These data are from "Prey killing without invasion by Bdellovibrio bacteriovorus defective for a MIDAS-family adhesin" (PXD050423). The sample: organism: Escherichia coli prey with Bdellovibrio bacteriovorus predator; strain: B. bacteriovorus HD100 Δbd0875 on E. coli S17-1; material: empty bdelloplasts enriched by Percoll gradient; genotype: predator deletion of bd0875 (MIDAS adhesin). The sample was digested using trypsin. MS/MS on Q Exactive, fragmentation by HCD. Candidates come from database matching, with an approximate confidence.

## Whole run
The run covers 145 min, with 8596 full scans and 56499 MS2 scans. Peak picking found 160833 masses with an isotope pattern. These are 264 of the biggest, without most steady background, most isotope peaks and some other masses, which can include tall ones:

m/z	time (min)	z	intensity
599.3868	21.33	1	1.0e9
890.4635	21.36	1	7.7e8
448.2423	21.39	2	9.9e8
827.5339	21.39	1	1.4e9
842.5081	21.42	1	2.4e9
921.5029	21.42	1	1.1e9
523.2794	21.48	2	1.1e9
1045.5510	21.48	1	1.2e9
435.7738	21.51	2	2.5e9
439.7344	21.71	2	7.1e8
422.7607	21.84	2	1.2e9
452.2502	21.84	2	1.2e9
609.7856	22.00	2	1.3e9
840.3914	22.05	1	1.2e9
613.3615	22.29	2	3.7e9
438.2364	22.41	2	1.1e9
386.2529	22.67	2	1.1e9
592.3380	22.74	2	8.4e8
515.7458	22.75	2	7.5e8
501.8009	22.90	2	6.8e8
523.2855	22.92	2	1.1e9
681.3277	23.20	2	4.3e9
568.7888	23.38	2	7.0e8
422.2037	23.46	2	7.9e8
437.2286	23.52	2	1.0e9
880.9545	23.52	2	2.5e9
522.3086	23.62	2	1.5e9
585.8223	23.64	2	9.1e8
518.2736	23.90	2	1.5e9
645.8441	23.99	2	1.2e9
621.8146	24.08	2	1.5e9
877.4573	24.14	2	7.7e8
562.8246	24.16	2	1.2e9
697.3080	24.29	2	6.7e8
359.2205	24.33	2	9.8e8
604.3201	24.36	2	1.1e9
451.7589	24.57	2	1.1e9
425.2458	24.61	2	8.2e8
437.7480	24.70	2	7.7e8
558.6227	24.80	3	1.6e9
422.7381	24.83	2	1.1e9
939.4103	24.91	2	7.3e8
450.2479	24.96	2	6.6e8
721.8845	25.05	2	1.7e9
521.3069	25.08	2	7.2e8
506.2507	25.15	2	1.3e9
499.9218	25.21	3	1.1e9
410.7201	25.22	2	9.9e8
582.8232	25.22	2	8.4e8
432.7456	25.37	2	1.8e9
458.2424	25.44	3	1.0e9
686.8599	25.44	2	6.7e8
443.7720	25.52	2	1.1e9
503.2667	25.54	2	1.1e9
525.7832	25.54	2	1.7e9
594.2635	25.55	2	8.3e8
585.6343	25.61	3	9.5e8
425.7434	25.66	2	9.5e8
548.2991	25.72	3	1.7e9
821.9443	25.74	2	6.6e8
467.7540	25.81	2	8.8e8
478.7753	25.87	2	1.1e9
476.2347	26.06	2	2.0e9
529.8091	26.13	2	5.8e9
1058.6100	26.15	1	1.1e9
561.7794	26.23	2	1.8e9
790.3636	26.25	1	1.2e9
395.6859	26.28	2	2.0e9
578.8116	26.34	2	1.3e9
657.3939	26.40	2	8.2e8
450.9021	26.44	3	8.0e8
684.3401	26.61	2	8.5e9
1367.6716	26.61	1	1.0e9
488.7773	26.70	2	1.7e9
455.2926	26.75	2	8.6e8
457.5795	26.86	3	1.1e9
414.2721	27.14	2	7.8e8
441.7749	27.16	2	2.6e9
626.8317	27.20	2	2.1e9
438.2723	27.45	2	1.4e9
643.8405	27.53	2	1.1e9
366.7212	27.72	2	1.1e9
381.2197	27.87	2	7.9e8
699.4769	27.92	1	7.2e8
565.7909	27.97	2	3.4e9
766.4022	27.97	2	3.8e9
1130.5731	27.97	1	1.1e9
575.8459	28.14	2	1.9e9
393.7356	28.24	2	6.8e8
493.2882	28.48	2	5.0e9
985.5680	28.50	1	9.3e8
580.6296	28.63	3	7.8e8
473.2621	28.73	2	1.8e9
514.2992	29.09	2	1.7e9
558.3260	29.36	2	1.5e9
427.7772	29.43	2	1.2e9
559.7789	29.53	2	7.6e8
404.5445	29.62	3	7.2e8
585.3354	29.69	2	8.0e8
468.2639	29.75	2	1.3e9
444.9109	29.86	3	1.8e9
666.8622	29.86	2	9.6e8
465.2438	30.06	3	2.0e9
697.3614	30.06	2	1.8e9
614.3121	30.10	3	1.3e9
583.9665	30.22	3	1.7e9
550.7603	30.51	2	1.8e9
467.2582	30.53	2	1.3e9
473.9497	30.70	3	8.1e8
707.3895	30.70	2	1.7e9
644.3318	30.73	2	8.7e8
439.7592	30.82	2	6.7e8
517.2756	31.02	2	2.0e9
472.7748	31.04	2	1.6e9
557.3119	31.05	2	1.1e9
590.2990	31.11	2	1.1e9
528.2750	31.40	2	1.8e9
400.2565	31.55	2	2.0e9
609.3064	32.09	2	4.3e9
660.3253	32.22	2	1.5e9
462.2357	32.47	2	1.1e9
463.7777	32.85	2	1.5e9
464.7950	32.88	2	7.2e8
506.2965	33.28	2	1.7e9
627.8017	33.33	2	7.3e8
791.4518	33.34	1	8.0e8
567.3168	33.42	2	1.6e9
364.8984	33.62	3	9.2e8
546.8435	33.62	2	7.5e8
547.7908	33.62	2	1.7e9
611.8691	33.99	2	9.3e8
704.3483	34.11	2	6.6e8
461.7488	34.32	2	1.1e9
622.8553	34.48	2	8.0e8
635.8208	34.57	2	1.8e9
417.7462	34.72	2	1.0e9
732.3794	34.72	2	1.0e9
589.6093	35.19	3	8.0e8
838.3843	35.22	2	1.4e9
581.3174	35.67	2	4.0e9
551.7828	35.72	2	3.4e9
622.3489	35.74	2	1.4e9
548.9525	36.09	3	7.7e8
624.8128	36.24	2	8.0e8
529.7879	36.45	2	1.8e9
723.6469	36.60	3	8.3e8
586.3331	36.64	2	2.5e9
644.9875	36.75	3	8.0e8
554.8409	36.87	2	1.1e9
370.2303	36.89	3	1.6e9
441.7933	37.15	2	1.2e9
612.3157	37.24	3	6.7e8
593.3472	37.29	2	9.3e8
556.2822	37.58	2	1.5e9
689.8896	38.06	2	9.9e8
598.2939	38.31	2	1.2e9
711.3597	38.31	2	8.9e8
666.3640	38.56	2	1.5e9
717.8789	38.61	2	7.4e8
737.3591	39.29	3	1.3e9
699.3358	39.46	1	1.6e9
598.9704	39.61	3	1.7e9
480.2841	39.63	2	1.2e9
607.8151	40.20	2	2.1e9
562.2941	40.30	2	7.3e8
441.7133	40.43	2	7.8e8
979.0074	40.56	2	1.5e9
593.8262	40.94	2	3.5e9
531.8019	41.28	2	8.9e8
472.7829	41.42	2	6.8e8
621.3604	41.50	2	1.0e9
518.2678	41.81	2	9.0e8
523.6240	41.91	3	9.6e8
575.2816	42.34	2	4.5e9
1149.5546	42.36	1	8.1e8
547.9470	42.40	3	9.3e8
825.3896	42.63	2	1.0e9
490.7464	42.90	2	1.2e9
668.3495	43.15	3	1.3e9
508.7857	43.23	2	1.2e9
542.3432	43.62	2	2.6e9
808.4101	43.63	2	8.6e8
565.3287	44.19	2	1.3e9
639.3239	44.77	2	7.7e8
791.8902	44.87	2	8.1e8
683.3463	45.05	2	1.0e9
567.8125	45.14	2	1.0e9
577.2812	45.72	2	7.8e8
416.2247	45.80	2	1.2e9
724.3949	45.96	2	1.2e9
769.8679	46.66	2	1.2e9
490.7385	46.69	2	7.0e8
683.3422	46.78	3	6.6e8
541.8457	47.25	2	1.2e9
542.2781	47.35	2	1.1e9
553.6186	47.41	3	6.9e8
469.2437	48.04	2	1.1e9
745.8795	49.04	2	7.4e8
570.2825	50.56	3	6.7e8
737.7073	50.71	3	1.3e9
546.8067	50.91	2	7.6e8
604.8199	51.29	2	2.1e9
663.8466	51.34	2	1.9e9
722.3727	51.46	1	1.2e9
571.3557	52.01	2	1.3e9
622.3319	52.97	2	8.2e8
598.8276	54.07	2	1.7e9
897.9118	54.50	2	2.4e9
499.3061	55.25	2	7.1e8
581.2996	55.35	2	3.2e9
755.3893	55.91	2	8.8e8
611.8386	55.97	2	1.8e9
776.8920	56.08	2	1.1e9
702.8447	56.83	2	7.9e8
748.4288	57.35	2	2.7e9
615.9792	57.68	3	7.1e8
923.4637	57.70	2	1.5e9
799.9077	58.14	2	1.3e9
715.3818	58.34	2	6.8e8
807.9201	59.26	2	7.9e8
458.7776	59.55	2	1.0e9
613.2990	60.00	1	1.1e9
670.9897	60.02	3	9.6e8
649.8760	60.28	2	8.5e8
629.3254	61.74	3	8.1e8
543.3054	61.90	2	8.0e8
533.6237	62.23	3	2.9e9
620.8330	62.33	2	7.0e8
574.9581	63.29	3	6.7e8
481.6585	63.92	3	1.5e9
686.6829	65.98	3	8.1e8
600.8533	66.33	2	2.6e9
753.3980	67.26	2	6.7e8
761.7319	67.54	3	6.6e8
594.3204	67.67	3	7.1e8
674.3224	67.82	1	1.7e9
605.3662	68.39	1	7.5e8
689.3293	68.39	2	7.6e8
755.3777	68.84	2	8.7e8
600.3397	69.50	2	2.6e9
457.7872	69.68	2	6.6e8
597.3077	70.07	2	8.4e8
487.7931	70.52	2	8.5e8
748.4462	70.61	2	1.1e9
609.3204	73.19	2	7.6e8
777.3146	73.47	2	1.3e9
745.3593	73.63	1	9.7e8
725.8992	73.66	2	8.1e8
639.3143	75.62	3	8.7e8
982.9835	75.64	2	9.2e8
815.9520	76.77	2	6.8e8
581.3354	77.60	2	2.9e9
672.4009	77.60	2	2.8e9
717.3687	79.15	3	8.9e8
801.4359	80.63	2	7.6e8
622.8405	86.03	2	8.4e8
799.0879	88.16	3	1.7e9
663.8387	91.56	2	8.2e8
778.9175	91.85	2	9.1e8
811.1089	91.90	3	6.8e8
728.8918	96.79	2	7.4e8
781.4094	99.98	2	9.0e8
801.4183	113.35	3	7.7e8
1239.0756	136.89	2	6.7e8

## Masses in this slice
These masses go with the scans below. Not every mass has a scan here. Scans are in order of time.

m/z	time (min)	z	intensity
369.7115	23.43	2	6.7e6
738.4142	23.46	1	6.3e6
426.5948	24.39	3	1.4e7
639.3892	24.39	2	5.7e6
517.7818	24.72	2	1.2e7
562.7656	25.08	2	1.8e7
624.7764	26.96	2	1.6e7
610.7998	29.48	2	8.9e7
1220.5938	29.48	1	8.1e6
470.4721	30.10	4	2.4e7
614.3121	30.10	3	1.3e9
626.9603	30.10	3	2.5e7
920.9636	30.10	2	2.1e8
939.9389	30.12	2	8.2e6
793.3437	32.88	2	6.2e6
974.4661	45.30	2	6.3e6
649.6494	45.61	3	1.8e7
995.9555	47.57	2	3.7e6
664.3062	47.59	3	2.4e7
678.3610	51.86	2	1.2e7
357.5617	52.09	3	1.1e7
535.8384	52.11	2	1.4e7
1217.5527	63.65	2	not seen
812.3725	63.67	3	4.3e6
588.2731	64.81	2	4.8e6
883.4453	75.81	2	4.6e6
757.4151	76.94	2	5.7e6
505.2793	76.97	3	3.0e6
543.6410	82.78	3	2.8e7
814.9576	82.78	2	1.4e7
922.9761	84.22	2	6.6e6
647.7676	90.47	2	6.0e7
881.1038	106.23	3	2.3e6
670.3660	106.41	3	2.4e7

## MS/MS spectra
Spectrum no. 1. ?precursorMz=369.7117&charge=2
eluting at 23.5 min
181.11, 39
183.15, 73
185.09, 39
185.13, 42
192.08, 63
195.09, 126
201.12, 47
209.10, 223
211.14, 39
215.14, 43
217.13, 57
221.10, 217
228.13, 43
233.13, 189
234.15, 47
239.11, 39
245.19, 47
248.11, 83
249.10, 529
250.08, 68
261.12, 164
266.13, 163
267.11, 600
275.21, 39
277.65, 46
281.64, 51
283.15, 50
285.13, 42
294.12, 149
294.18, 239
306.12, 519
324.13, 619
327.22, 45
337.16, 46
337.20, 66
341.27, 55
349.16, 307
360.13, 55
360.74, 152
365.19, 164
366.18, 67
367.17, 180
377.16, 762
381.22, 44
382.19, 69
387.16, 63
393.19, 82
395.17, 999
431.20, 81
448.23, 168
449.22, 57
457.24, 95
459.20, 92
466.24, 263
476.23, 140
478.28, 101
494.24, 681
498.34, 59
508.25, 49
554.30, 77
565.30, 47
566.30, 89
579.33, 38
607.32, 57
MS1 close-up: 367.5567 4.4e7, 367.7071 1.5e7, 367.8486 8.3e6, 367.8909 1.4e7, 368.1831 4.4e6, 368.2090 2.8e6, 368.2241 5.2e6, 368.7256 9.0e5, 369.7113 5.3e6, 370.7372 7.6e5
Annotation:
245.19	y2
267.11	b2
324.13	b3
395.17	b4
494.24	b5
607.32	b6
249.10	b2-H2O
306.12	b3-H2O
377.16	b4-H2O
476.23	b5-H2O
239.11	a2
367.17	a4
466.24	a5
579.33	a6
195.09	HG internal
228.13	GAV internal
266.13	HGA internal
365.19	HGAV internal
Top candidate: EHGAVIL
Match confidence: fairly high

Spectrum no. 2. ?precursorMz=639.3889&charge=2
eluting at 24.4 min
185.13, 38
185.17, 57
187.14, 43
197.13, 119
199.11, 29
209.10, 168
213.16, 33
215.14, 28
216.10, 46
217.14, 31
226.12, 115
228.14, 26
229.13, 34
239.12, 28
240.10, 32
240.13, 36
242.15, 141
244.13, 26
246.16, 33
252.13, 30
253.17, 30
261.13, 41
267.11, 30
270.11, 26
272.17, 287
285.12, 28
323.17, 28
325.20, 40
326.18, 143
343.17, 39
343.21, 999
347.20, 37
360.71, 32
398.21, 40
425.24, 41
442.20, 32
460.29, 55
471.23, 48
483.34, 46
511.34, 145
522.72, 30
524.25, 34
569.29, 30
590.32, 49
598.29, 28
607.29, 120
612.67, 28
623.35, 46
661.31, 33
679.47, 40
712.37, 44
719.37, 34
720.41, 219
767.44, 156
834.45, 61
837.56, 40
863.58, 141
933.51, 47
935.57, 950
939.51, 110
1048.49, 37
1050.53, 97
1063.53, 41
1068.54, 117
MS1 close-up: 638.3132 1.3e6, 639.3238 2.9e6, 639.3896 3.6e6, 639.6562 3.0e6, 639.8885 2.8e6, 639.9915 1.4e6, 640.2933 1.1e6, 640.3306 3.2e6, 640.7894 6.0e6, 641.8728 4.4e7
Annotation:
246.16	y2
343.21	y3
767.44	y7
242.15	b3
511.34	b5
935.57	b9
229.13	y2-NH3
325.20	y3-H2O
326.18	y3-NH3
483.34	a5
185.17	VL-CO internal
197.13	PV internal
213.16	VL internal
425.24	PVLD internal
Top candidate: AGIIRPVLDPAR
Match confidence: fairly high

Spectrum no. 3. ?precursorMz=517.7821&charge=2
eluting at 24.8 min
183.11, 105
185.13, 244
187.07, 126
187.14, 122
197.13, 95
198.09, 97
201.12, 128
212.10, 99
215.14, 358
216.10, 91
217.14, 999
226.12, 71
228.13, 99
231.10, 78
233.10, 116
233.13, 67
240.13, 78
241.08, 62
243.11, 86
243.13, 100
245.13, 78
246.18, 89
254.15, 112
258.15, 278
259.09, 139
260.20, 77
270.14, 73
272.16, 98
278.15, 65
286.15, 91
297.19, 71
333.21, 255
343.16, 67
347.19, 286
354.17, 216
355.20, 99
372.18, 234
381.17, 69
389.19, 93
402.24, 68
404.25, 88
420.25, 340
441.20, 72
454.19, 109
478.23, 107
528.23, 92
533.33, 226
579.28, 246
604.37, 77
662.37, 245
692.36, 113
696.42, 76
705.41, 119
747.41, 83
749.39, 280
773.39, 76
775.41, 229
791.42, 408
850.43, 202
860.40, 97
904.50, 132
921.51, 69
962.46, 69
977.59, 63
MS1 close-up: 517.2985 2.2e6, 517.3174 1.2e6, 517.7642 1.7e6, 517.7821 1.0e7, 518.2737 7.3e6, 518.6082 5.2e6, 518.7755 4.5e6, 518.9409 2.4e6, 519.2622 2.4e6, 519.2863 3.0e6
Annotation:
347.19	y3
478.23	y4
579.28	y5
692.36	y6
749.39	y7
850.43	y8
185.13	b2
258.15	y2-H2O
Top candidate: ALTGLTMAEK
Match confidence: high

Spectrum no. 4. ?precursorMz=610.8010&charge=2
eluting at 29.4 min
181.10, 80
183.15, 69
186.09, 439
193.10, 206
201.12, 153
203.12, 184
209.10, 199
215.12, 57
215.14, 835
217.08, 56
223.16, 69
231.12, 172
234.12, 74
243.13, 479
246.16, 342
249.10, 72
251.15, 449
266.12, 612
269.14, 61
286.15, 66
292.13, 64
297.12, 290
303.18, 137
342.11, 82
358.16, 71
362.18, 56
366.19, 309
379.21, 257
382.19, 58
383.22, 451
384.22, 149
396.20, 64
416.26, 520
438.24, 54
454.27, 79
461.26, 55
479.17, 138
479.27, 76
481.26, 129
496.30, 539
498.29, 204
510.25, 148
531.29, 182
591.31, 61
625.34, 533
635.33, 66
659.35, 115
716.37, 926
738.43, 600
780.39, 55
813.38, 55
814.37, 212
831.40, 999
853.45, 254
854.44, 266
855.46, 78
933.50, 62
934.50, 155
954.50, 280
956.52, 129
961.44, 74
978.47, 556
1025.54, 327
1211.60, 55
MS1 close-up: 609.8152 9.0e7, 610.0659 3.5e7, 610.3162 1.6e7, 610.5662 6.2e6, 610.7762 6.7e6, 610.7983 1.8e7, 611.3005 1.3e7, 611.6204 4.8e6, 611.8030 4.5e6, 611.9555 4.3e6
Annotation:
303.18	y2
416.26	y3
531.29	y4
659.35	y5
716.37	y6
831.40	y7
978.47	y8
243.13	b2
286.15	y2-NH3
814.37	y7-NH3
961.44	y8-NH3
215.14	a2
Top candidate: LEFN(deam)GQDLQR
Match confidence: high

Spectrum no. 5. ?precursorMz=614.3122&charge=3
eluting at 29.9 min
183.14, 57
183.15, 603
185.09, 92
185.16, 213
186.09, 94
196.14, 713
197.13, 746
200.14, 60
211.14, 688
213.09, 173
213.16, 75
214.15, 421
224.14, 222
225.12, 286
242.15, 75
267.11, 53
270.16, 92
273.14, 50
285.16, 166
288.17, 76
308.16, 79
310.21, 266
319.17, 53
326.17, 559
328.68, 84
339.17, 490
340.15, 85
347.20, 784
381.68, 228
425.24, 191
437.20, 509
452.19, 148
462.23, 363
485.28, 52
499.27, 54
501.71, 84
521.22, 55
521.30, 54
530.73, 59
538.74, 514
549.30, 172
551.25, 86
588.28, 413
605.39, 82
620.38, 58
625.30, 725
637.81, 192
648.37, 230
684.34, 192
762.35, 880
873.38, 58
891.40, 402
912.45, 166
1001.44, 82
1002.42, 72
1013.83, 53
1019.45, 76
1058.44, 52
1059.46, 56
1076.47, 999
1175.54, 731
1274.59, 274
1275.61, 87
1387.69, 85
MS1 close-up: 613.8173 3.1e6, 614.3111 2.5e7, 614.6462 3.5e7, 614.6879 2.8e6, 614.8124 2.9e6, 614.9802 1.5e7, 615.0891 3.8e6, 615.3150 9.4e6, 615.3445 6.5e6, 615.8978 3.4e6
Annotation:
347.20	y3
462.23	y4
625.30	y5
762.35	y6
381.68	y6^2
891.40	y7
1019.45	y8
1076.47	y9
538.74	y9^2
1175.54	y10
588.28	y10^2
637.81	y11^2
1387.69	y12
242.15	b2
873.38	y7-H2O
1001.44	y8-H2O
1002.42	y8-NH3
501.71	y8-NH3^2
1059.46	y9-NH3
224.14	b2-H2O
225.12	b2-NH3
339.17	b3-H2O
340.15	b3-NH3
437.20	b4-NH3
549.30	b5-H2O
648.37	b6-H2O
214.15	a2
183.15	PL-CO internal
185.09	DP-CO internal
185.16	LV-CO internal
186.09	GQ internal
211.14	PL internal
213.09	DP internal
213.16	LV internal
267.11	EH internal
285.16	VGQ internal
310.21	PLV internal
326.17	LDP internal
425.24	DPLV internal
452.19	GQEH internal
Top candidate: QLDPLVVGQEHYDTAR
Match confidence: high

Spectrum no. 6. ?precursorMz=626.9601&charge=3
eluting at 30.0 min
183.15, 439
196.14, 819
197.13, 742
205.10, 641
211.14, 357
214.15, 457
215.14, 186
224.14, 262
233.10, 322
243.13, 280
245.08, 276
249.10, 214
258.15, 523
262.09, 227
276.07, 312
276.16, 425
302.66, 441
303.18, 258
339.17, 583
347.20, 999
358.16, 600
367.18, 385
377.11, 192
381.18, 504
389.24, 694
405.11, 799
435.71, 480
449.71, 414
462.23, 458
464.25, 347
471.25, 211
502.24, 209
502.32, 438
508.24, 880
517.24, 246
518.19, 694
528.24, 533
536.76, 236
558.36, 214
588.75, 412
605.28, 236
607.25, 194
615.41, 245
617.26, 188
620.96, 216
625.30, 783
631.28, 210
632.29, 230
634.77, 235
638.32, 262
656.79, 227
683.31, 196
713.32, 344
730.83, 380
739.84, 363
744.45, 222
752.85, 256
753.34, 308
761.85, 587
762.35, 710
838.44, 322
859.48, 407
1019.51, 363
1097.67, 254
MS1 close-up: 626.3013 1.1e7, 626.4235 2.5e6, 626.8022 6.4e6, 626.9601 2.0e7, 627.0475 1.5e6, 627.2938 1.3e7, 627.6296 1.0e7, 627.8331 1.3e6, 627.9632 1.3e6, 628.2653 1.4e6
Against scan 5, the neutral mass is about 37.94 Da heavier. The peaks in common include that scan's y3, y4, y5 and y6. Shifted by that mass, divided by the ion's charge: that scan's y10^2 to 607.25, y11^2 to 656.79.
Annotation:
347.20	y3
462.23	y4
625.30	y5
762.35	y6
607.25	y10^2
656.79	y11^2
713.32	y12^2
761.85	y13^2
508.24	y13^3
752.85	y13-H2O^2
753.34	y13-NH3^2
224.14	b2-H2O
339.17	b3-H2O
214.15	a2
620.96	precursor-H2O^3
Top candidate: QLDPLVVGQEHYDTAR plus a calcium ion in place of two protons (+37.947 Da), site not determined
Match confidence: fairly high

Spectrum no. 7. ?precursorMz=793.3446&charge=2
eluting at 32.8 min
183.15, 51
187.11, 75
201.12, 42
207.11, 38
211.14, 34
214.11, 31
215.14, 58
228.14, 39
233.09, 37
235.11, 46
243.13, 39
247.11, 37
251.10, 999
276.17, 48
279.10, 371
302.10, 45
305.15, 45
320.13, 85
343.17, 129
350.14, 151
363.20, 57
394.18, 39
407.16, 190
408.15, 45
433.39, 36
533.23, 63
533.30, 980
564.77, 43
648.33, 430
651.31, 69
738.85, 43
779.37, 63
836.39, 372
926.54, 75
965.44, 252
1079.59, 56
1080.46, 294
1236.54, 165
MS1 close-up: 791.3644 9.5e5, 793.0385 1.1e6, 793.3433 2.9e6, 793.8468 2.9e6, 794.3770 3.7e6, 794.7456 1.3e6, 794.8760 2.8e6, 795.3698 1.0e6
Annotation:
276.17	y2
363.20	y3
533.30	y5
648.33	y6
779.37	y7
836.39	y8
965.44	y9
1080.46	y10
1236.54	y12
279.10	b2
350.14	b3
407.16	b4
251.10	a2
201.12	LS internal
207.11	YA-CO internal
228.14	AGV internal
235.11	YA internal
302.10	DEG internal
Top candidate: DYAGVDEGMN(deam)GLSTR
Match confidence: high

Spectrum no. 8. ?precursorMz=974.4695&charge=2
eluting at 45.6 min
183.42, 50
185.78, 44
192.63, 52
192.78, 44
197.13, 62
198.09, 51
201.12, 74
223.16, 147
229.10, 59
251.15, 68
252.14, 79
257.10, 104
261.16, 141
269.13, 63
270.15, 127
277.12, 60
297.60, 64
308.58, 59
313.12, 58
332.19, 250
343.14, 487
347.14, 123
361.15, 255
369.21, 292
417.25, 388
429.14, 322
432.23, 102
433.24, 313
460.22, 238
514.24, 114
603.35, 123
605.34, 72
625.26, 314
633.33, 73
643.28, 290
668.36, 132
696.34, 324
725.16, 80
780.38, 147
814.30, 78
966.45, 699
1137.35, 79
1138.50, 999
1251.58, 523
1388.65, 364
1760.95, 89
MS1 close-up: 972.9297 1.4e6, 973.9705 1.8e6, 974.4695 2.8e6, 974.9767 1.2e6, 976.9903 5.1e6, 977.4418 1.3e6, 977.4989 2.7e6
Annotation:
417.25	y3
633.33	y5
780.38	y6
966.45	y8
1138.50	y10
1251.58	y11
1388.65	y12
201.12	b2
361.15	b3
460.22	b4
696.34	b6
343.14	b3-H2O
432.23	a4
223.16	HI-CO internal
251.15	HI internal
277.12	EF internal
347.14	SC(cam)V internal
Top candidate: ISC(cam)VVHIGDGEFTDIER isolated at M+1
Match confidence: high

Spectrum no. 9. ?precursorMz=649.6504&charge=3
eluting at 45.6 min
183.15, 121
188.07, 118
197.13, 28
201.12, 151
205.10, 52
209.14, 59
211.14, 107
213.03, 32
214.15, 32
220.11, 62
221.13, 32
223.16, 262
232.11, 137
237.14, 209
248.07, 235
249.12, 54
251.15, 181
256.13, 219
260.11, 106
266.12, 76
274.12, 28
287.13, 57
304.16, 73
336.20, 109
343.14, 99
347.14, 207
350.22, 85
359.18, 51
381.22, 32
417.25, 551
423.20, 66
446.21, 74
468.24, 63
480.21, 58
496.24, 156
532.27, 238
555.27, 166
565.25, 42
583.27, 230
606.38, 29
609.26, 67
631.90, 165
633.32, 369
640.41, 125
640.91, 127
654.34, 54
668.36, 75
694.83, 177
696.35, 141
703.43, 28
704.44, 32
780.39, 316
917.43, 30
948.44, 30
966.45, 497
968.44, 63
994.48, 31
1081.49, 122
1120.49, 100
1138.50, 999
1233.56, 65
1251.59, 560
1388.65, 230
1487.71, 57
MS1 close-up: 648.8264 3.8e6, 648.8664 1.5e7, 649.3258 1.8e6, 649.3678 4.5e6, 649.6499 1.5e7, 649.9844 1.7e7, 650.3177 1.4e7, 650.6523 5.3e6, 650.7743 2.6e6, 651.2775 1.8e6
Annotation:
304.16	y2
417.25	y3
532.27	y4
633.32	y5
780.39	y6
966.45	y8
1081.49	y9
1138.50	y10
1251.59	y11
1388.65	y12
694.83	y12^2
1487.71	y13
917.43	y16^2
201.12	b2
696.35	b6
287.13	y2-NH3
948.44	y8-H2O
1120.49	y10-H2O
343.14	b3-H2O
668.36	a6
209.14	VH-CO internal
221.13	FT-CO internal
223.16	HI-CO internal
232.11	C(cam)V-CO internal
237.14	VH internal
248.07	SC(cam) internal
249.12	FT internal
251.15	HI internal
260.11	C(cam)V internal
336.20	VVH internal
347.14	SC(cam)V internal
350.22	VHI internal
359.18	C(cam)VV internal
423.20	HIGD internal
446.21	SC(cam)VV internal
496.24	C(cam)VVH internal
Top candidate: ISC(cam)VVHIGDGEFTDIER
Match confidence: high

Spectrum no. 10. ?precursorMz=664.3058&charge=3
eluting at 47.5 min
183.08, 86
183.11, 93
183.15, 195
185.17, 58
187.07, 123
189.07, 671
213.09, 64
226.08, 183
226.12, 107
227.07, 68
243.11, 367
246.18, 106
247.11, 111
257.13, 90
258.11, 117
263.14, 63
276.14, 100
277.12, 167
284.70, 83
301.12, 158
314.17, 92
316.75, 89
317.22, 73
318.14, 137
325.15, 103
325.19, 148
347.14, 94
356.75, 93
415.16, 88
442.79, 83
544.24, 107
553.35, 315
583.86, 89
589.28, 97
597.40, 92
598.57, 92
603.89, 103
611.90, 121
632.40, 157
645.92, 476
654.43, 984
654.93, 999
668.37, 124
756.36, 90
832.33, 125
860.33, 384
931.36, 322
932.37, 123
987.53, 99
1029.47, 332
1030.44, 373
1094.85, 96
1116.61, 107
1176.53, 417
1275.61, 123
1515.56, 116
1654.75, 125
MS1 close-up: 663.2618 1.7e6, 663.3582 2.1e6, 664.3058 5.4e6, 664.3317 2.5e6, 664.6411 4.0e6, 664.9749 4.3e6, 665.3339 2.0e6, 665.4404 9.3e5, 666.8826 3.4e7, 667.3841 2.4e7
Annotation:
246.18	y2
317.22	y3
553.35	y5
668.37	y6
1029.47	y9
1176.53	y10
1275.61	y11
189.07	b2
301.12	GEN internal
Top candidate: GMVGENQVFDDMDHVAVK
Match confidence: fairly high

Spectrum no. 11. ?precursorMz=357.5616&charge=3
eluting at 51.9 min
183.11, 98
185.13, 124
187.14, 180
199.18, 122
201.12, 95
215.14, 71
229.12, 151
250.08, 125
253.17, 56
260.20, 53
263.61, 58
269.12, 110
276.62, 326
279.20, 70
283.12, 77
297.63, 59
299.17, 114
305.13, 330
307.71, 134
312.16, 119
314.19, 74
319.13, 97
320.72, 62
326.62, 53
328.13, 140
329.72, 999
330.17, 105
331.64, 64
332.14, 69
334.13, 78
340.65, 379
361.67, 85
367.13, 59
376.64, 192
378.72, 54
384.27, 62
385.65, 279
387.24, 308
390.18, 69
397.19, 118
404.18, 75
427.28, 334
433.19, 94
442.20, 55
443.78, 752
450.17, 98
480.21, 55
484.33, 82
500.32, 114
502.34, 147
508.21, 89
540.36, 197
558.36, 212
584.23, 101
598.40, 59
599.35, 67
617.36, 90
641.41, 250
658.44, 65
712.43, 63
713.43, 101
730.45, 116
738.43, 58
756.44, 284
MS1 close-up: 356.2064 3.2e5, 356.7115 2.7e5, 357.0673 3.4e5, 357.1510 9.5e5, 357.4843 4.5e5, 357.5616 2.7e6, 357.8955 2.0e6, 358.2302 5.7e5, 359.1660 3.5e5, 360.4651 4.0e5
Annotation:
279.20	y4^2
658.44	y5
329.72	y5^2
387.24	y6^2
443.78	y7^2
500.32	y8^2
185.13	b2
314.19	y2-NH3
427.28	y3-NH3
540.36	y4-NH3
641.41	y5-NH3
320.72	y5-H2O^2
756.44	y6-NH3
378.72	y6-NH3^2
312.16	LDT-H2O internal
330.17	LDT internal
484.33	TLLR internal
Top candidate: ALLDTLLRR
Match confidence: high

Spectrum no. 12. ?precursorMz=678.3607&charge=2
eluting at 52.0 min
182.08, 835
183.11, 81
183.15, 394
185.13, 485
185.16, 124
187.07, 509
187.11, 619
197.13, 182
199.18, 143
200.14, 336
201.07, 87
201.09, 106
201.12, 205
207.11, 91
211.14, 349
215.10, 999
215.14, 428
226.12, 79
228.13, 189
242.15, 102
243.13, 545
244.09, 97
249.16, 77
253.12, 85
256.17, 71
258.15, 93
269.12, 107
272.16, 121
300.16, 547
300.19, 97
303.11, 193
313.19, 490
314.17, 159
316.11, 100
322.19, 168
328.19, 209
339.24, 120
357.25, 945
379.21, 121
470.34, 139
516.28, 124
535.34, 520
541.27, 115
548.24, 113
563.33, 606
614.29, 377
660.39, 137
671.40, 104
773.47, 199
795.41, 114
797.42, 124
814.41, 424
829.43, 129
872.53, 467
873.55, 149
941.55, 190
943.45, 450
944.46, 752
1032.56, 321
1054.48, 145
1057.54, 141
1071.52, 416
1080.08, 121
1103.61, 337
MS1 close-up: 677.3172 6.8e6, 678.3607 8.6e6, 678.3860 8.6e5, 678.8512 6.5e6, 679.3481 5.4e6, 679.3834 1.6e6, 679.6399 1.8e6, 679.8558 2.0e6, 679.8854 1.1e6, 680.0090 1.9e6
Annotation:
182.08	y1
253.12	y2
185.13	b2
313.19	b3
563.33	b5
660.39	b6
773.47	b7
872.53	b8
1032.56	b9
1103.61	b10
322.19	b6-NH3^2
535.34	a5
303.11	C(cam)AA internal
379.21	QLH internal
Top candidate: AIQLHPLVC(cam)AAY
Match confidence: high

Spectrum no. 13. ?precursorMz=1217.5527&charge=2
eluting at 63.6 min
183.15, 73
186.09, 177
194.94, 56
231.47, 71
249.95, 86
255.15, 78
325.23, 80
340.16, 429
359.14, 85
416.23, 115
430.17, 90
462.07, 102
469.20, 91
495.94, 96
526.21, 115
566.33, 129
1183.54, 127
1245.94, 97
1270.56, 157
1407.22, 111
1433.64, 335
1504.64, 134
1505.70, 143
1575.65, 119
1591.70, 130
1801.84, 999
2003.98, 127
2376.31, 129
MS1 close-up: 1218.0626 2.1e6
Annotation:
416.23	y4
1183.54	y10
1270.56	y11
1433.64	y12
1504.64	y13
1591.70	y14
1801.84	y16
186.09	b2
255.15	y2-NH3
Top candidate: NASGTMAPLSAYSSTEWTYGSPR
Match confidence: fairly high

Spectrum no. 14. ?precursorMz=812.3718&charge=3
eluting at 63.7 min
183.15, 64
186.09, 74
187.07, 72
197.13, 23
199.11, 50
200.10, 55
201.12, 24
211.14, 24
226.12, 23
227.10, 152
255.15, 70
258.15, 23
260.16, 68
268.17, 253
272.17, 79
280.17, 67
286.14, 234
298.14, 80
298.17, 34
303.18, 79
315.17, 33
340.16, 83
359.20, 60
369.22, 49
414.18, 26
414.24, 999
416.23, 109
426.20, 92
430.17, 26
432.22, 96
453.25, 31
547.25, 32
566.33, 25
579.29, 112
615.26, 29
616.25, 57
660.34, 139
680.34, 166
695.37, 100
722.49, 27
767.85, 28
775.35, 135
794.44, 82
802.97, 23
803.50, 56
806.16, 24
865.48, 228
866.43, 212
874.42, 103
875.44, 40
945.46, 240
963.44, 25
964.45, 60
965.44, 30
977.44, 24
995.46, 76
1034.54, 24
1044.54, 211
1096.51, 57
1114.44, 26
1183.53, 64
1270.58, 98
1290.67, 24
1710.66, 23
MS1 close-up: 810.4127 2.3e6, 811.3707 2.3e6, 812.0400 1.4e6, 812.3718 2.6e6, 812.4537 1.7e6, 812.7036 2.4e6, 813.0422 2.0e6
Annotation:
272.17	y2
359.20	y3
416.23	y4
579.29	y5
680.34	y6
995.46	y8
1096.51	y9
1183.53	y10
1270.58	y11
186.09	b2
255.15	y2-NH3
200.10	y4-NH3^2
615.26	b7-H2O
616.25	b7-NH3
280.17	PLS-H2O internal
298.17	PLS internal
369.22	APLS internal
Top candidate: NASGTMAPLSAYSSTEWTYGSPR isolated at M+1
Match confidence: high

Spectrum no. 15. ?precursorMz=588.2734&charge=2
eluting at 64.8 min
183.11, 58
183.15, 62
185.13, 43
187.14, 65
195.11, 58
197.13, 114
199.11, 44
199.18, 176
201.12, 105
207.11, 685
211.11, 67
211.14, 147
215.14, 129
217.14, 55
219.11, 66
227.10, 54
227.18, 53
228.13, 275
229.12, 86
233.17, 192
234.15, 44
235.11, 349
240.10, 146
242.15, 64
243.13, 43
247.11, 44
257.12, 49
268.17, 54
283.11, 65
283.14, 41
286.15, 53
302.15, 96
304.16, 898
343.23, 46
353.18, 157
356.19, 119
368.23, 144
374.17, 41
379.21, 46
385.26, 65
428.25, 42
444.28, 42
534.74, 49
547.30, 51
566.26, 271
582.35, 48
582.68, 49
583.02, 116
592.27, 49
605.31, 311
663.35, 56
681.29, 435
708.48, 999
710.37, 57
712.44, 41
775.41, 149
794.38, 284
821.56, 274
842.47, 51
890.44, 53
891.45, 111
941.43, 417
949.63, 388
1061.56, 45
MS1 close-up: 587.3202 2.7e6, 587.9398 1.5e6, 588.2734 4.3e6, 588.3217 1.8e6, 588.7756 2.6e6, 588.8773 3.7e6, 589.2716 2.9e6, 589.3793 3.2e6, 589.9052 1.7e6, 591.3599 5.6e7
Annotation:
304.16	y2
566.26	y4
681.29	y5
794.38	y6
941.43	y7
235.11	b2
286.15	y2-H2O
592.27	b5-H2O
207.11	a2
Top candidate: AYFLDFDER
Match confidence: high

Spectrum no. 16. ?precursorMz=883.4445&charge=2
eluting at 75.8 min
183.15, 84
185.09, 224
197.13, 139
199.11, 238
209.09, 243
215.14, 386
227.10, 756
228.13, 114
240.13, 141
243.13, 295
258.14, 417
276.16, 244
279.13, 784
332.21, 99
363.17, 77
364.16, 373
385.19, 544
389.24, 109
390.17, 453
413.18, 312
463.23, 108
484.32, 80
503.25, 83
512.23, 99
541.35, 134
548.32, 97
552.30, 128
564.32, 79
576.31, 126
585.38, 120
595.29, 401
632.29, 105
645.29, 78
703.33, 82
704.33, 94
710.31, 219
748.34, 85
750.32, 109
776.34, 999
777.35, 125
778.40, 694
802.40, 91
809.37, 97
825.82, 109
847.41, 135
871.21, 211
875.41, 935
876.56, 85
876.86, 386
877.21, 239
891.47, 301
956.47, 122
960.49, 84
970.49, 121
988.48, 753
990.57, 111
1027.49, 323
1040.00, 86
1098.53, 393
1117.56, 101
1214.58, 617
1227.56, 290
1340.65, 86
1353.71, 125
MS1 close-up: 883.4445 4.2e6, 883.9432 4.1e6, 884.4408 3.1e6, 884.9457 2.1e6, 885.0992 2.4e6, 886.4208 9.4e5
Annotation:
276.16	y2
389.24	y3
552.30	y4
778.40	y6
891.47	y7
990.57	y8
564.32	y9^2
1353.71	y11
209.09	b2
413.18	b4
776.34	b7
875.41	b8
988.48	b9
1214.58	b11
258.14	y2-H2O
970.49	b9-H2O
385.19	a4
748.34	a7
847.41	a8
960.49	a9
364.16	PEH internal
390.17	PEY internal
463.23	PEHV internal
503.25	LPEY internal
576.31	PEHVL internal
632.29	PEYLE internal
Top candidate: (pyro)-QPGFPEHVLPEYLEK
Match confidence: high
Probably co-isolated: IEPSLEAAFVDYGAER (2+, m/z 883.93): b2 243.13, y5 595.29, y9 1027.49, y10 1098.53, y11 1227.56, y12 1340.65

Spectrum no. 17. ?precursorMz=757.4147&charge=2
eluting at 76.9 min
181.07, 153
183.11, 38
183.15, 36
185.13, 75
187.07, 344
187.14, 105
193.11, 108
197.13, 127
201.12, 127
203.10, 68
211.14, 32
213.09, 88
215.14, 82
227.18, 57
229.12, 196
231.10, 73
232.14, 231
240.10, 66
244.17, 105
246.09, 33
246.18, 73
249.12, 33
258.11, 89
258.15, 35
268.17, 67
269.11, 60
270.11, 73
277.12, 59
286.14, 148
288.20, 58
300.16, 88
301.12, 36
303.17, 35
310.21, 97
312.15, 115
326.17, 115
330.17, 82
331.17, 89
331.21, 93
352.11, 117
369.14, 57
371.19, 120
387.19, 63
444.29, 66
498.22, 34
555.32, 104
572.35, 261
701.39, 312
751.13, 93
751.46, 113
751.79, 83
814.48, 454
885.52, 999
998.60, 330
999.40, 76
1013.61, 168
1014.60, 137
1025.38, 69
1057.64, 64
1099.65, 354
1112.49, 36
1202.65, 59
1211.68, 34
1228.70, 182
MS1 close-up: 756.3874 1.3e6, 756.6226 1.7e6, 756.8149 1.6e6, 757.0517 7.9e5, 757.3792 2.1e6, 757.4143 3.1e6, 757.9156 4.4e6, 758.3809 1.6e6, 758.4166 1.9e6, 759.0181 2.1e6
Annotation:
232.14	y2
331.21	y3
444.29	y4
572.35	y5
701.39	y6
814.48	y7
885.52	y8
998.60	y9
1099.65	y10
1228.70	y11
187.07	b2
286.14	b3
555.32	y5-NH3
498.22	b5-H2O
258.15	a3
185.13	IA internal
187.14	TI-CO internal
197.13	TI-H2O internal
201.12	EV-CO internal
203.10	ET-CO internal
213.09	ET-H2O internal
215.14	TI internal
229.12	EV internal
231.10	ET internal
240.10	EQ-H2O internal
258.11	EQ internal
330.17	VET internal
371.19	LEQ internal
Top candidate: GEVETIALEQLVGR
Match confidence: high

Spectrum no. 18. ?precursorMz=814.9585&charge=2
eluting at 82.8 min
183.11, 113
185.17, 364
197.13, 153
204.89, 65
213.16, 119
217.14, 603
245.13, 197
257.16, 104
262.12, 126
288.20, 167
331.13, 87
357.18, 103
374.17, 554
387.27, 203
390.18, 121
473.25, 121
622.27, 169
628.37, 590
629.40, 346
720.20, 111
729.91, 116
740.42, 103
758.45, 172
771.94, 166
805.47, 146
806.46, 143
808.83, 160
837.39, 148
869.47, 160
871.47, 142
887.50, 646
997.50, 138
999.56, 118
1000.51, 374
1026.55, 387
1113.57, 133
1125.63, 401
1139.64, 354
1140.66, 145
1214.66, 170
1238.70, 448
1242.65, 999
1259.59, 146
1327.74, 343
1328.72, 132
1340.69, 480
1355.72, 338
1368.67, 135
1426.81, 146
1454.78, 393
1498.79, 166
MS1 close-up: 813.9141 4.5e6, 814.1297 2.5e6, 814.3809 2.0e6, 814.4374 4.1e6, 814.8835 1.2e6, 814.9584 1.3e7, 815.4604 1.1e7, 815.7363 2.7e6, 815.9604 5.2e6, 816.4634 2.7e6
Annotation:
387.27	y3
629.40	y5
758.45	y6
887.50	y7
628.37	y10^2
245.13	b2
374.17	b3
473.25	b4
871.47	b7
1000.51	b8
1242.65	b10
1355.72	b11
1454.78	b12
257.16	y2-NH3
740.42	y6-H2O
869.47	y7-H2O
1026.55	y8-NH3
1139.64	y9-NH3
1238.70	y10-NH3
1498.79	y12-NH3
217.14	a2
806.46	precursor-NH3^2
185.17	VI-CO internal
213.16	VI internal
Top candidate: LMEVIREELELVR
Match confidence: high

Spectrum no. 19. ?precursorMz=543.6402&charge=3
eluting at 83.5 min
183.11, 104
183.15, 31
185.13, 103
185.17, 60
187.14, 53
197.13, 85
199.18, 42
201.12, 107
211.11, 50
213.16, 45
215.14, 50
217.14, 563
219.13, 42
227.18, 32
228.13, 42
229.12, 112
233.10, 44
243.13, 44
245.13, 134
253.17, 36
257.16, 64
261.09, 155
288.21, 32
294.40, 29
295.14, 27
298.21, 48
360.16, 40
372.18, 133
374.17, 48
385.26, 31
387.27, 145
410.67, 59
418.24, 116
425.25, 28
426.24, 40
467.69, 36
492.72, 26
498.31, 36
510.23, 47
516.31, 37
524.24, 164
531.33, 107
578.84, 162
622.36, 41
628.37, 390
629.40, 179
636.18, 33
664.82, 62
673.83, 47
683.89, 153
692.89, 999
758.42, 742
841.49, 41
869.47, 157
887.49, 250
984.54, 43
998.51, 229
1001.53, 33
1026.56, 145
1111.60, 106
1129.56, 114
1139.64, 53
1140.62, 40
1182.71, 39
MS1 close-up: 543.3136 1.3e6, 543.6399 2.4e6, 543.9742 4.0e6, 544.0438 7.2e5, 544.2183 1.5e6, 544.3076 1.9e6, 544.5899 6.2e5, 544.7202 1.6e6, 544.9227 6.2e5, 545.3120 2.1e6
The same neutral mass as scan 18, at another charge. Recurring here: scan 18's b2, b3, y3, y5, y7 and y10^2.
Annotation:
387.27	y3
516.31	y4
629.40	y5
887.49	y7
578.84	y9^2
628.37	y10^2
692.89	y11^2
758.42	y12^2
245.13	b2
374.17	b3
257.16	y2-NH3
498.31	y4-H2O
869.47	y7-H2O
1026.56	y8-NH3
1139.64	y9-NH3
683.89	y11-H2O^2
217.14	a2
185.17	VI-CO internal
201.12	EV-CO internal
211.11	EV-H2O internal
213.16	VI internal
215.14	EL-CO internal
229.12	EV internal
233.10	ME-CO internal
243.13	EL internal
261.09	ME internal
360.16	MEV internal
Top candidate: LMEVIREELELVR
Match confidence: high

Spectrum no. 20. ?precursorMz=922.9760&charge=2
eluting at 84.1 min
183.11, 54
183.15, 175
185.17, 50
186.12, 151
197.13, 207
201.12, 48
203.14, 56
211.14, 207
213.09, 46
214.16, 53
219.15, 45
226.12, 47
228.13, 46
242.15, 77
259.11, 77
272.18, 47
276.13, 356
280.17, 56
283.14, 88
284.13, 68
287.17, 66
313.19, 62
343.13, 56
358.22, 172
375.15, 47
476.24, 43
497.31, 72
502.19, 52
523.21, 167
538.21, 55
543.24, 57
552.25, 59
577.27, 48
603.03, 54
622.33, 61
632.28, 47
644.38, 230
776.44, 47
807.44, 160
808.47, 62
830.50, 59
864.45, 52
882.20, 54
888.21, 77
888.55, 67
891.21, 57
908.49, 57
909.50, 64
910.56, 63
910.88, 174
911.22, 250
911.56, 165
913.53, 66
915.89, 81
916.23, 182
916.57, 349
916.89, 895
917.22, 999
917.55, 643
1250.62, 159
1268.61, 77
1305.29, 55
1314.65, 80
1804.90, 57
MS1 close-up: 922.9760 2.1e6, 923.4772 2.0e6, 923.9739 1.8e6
Annotation:
203.14	y2
287.17	b3
497.31	b5
644.38	b6
807.44	b7
908.49	b8
1268.61	b12
313.19	y3-H2O
1250.62	b12-H2O
909.50	b8+i
Top candidate: TGKPIFYTSADSVFQIA
Match confidence: fairly high

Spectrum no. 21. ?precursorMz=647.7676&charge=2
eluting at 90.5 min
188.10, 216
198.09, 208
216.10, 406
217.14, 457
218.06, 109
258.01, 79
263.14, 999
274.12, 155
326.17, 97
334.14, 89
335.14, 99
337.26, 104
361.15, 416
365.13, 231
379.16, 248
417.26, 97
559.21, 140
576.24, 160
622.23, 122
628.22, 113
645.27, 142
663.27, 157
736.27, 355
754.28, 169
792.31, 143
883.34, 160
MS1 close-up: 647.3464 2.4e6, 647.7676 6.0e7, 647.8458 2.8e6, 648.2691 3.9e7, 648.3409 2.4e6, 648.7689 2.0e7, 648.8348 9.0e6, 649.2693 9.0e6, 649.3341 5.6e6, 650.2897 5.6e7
Annotation:
263.14	y2
216.10	b2
379.16	b3
754.28	b7
198.09	b2-H2O
361.15	b3-H2O
576.24	b6-H2O
736.27	b7-H2O
883.34	b8-H2O
188.10	a2
218.06	GC(cam) internal
365.13	GC(cam)F internal
Top candidate: NTYGTGC(cam)FMLM
Match confidence: medium

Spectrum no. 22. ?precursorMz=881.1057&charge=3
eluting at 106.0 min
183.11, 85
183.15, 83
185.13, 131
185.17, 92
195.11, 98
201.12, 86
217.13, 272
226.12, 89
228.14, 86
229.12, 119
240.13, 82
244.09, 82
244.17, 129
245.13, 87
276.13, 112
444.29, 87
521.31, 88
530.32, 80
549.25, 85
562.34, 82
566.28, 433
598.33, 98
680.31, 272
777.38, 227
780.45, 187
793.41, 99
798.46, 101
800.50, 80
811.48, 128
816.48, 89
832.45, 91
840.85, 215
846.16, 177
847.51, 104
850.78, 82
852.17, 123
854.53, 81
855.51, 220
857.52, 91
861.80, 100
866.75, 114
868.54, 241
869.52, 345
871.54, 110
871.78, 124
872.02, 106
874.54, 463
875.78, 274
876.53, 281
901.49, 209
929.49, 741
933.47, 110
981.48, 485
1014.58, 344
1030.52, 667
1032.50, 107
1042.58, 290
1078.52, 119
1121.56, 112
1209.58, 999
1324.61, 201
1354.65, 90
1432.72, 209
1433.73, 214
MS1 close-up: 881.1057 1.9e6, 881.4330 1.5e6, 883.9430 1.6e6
Annotation:
566.28	y4
680.31	y5
793.41	y6
981.48	y8
1209.58	y10
1324.61	y11
598.33	b5
798.46	b7
929.49	b8
1042.58	b9
1432.72	b12
549.25	y4-NH3
780.45	b7-H2O
1078.52	b19-NH3^2
901.49	a8
1014.58	a9
1433.73	b12+i
Top candidate: LRAEQISMIFQDPMTSLNPYMR
Match confidence: fairly high

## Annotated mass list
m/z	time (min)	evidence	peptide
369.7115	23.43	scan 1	EHGAVIL
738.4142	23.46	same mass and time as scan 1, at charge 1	EHGAVIL
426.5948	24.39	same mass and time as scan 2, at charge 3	AGIIRPVLDPAR
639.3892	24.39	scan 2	AGIIRPVLDPAR
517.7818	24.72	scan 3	ALTGLTMAEK
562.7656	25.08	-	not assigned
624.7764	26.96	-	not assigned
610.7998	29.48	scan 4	LEFN(deam)GQDLQR
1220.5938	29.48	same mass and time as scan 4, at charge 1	LEFN(deam)GQDLQR
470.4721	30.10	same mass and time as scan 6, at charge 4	QLDPLVVGQEHYDTAR, carrying a calcium ion in place of two protons (+37.947 Da) at an undetermined site
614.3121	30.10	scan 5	QLDPLVVGQEHYDTAR
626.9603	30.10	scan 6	QLDPLVVGQEHYDTAR with a calcium ion in place of two protons (+37.947 Da); the site is not settled
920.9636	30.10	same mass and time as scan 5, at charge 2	QLDPLVVGQEHYDTAR
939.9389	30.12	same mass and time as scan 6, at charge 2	QLDPLVVGQEHYDTAR, carrying a calcium ion in place of two protons (+37.947 Da) at an undetermined site
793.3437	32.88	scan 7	DYAGVDEGMN(deam)GLSTR
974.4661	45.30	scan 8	ISC(cam)VVHIGDGEFTDIER isolated at M+1
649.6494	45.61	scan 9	ISC(cam)VVHIGDGEFTDIER
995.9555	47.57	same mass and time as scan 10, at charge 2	GMVGENQVFDDMDHVAVK
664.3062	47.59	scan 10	GMVGENQVFDDMDHVAVK
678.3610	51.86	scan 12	AIQLHPLVC(cam)AAY
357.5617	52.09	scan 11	ALLDTLLRR
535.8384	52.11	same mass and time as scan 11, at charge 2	ALLDTLLRR
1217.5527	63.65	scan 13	NASGTMAPLSAYSSTEWTYGSPR
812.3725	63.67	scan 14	NASGTMAPLSAYSSTEWTYGSPR isolated at M+1
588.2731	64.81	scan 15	AYFLDFDER
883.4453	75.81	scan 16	(pyro)-QPGFPEHVLPEYLEK
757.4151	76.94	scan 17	GEVETIALEQLVGR
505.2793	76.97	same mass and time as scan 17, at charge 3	GEVETIALEQLVGR
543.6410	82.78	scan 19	LMEVIREELELVR
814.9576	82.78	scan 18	LMEVIREELELVR
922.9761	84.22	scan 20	TGKPIFYTSADSVFQIA
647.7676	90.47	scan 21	NTYGTGC(cam)FMLM (uncertain)
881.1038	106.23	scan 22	LRAEQISMIFQDPMTSLNPYMR
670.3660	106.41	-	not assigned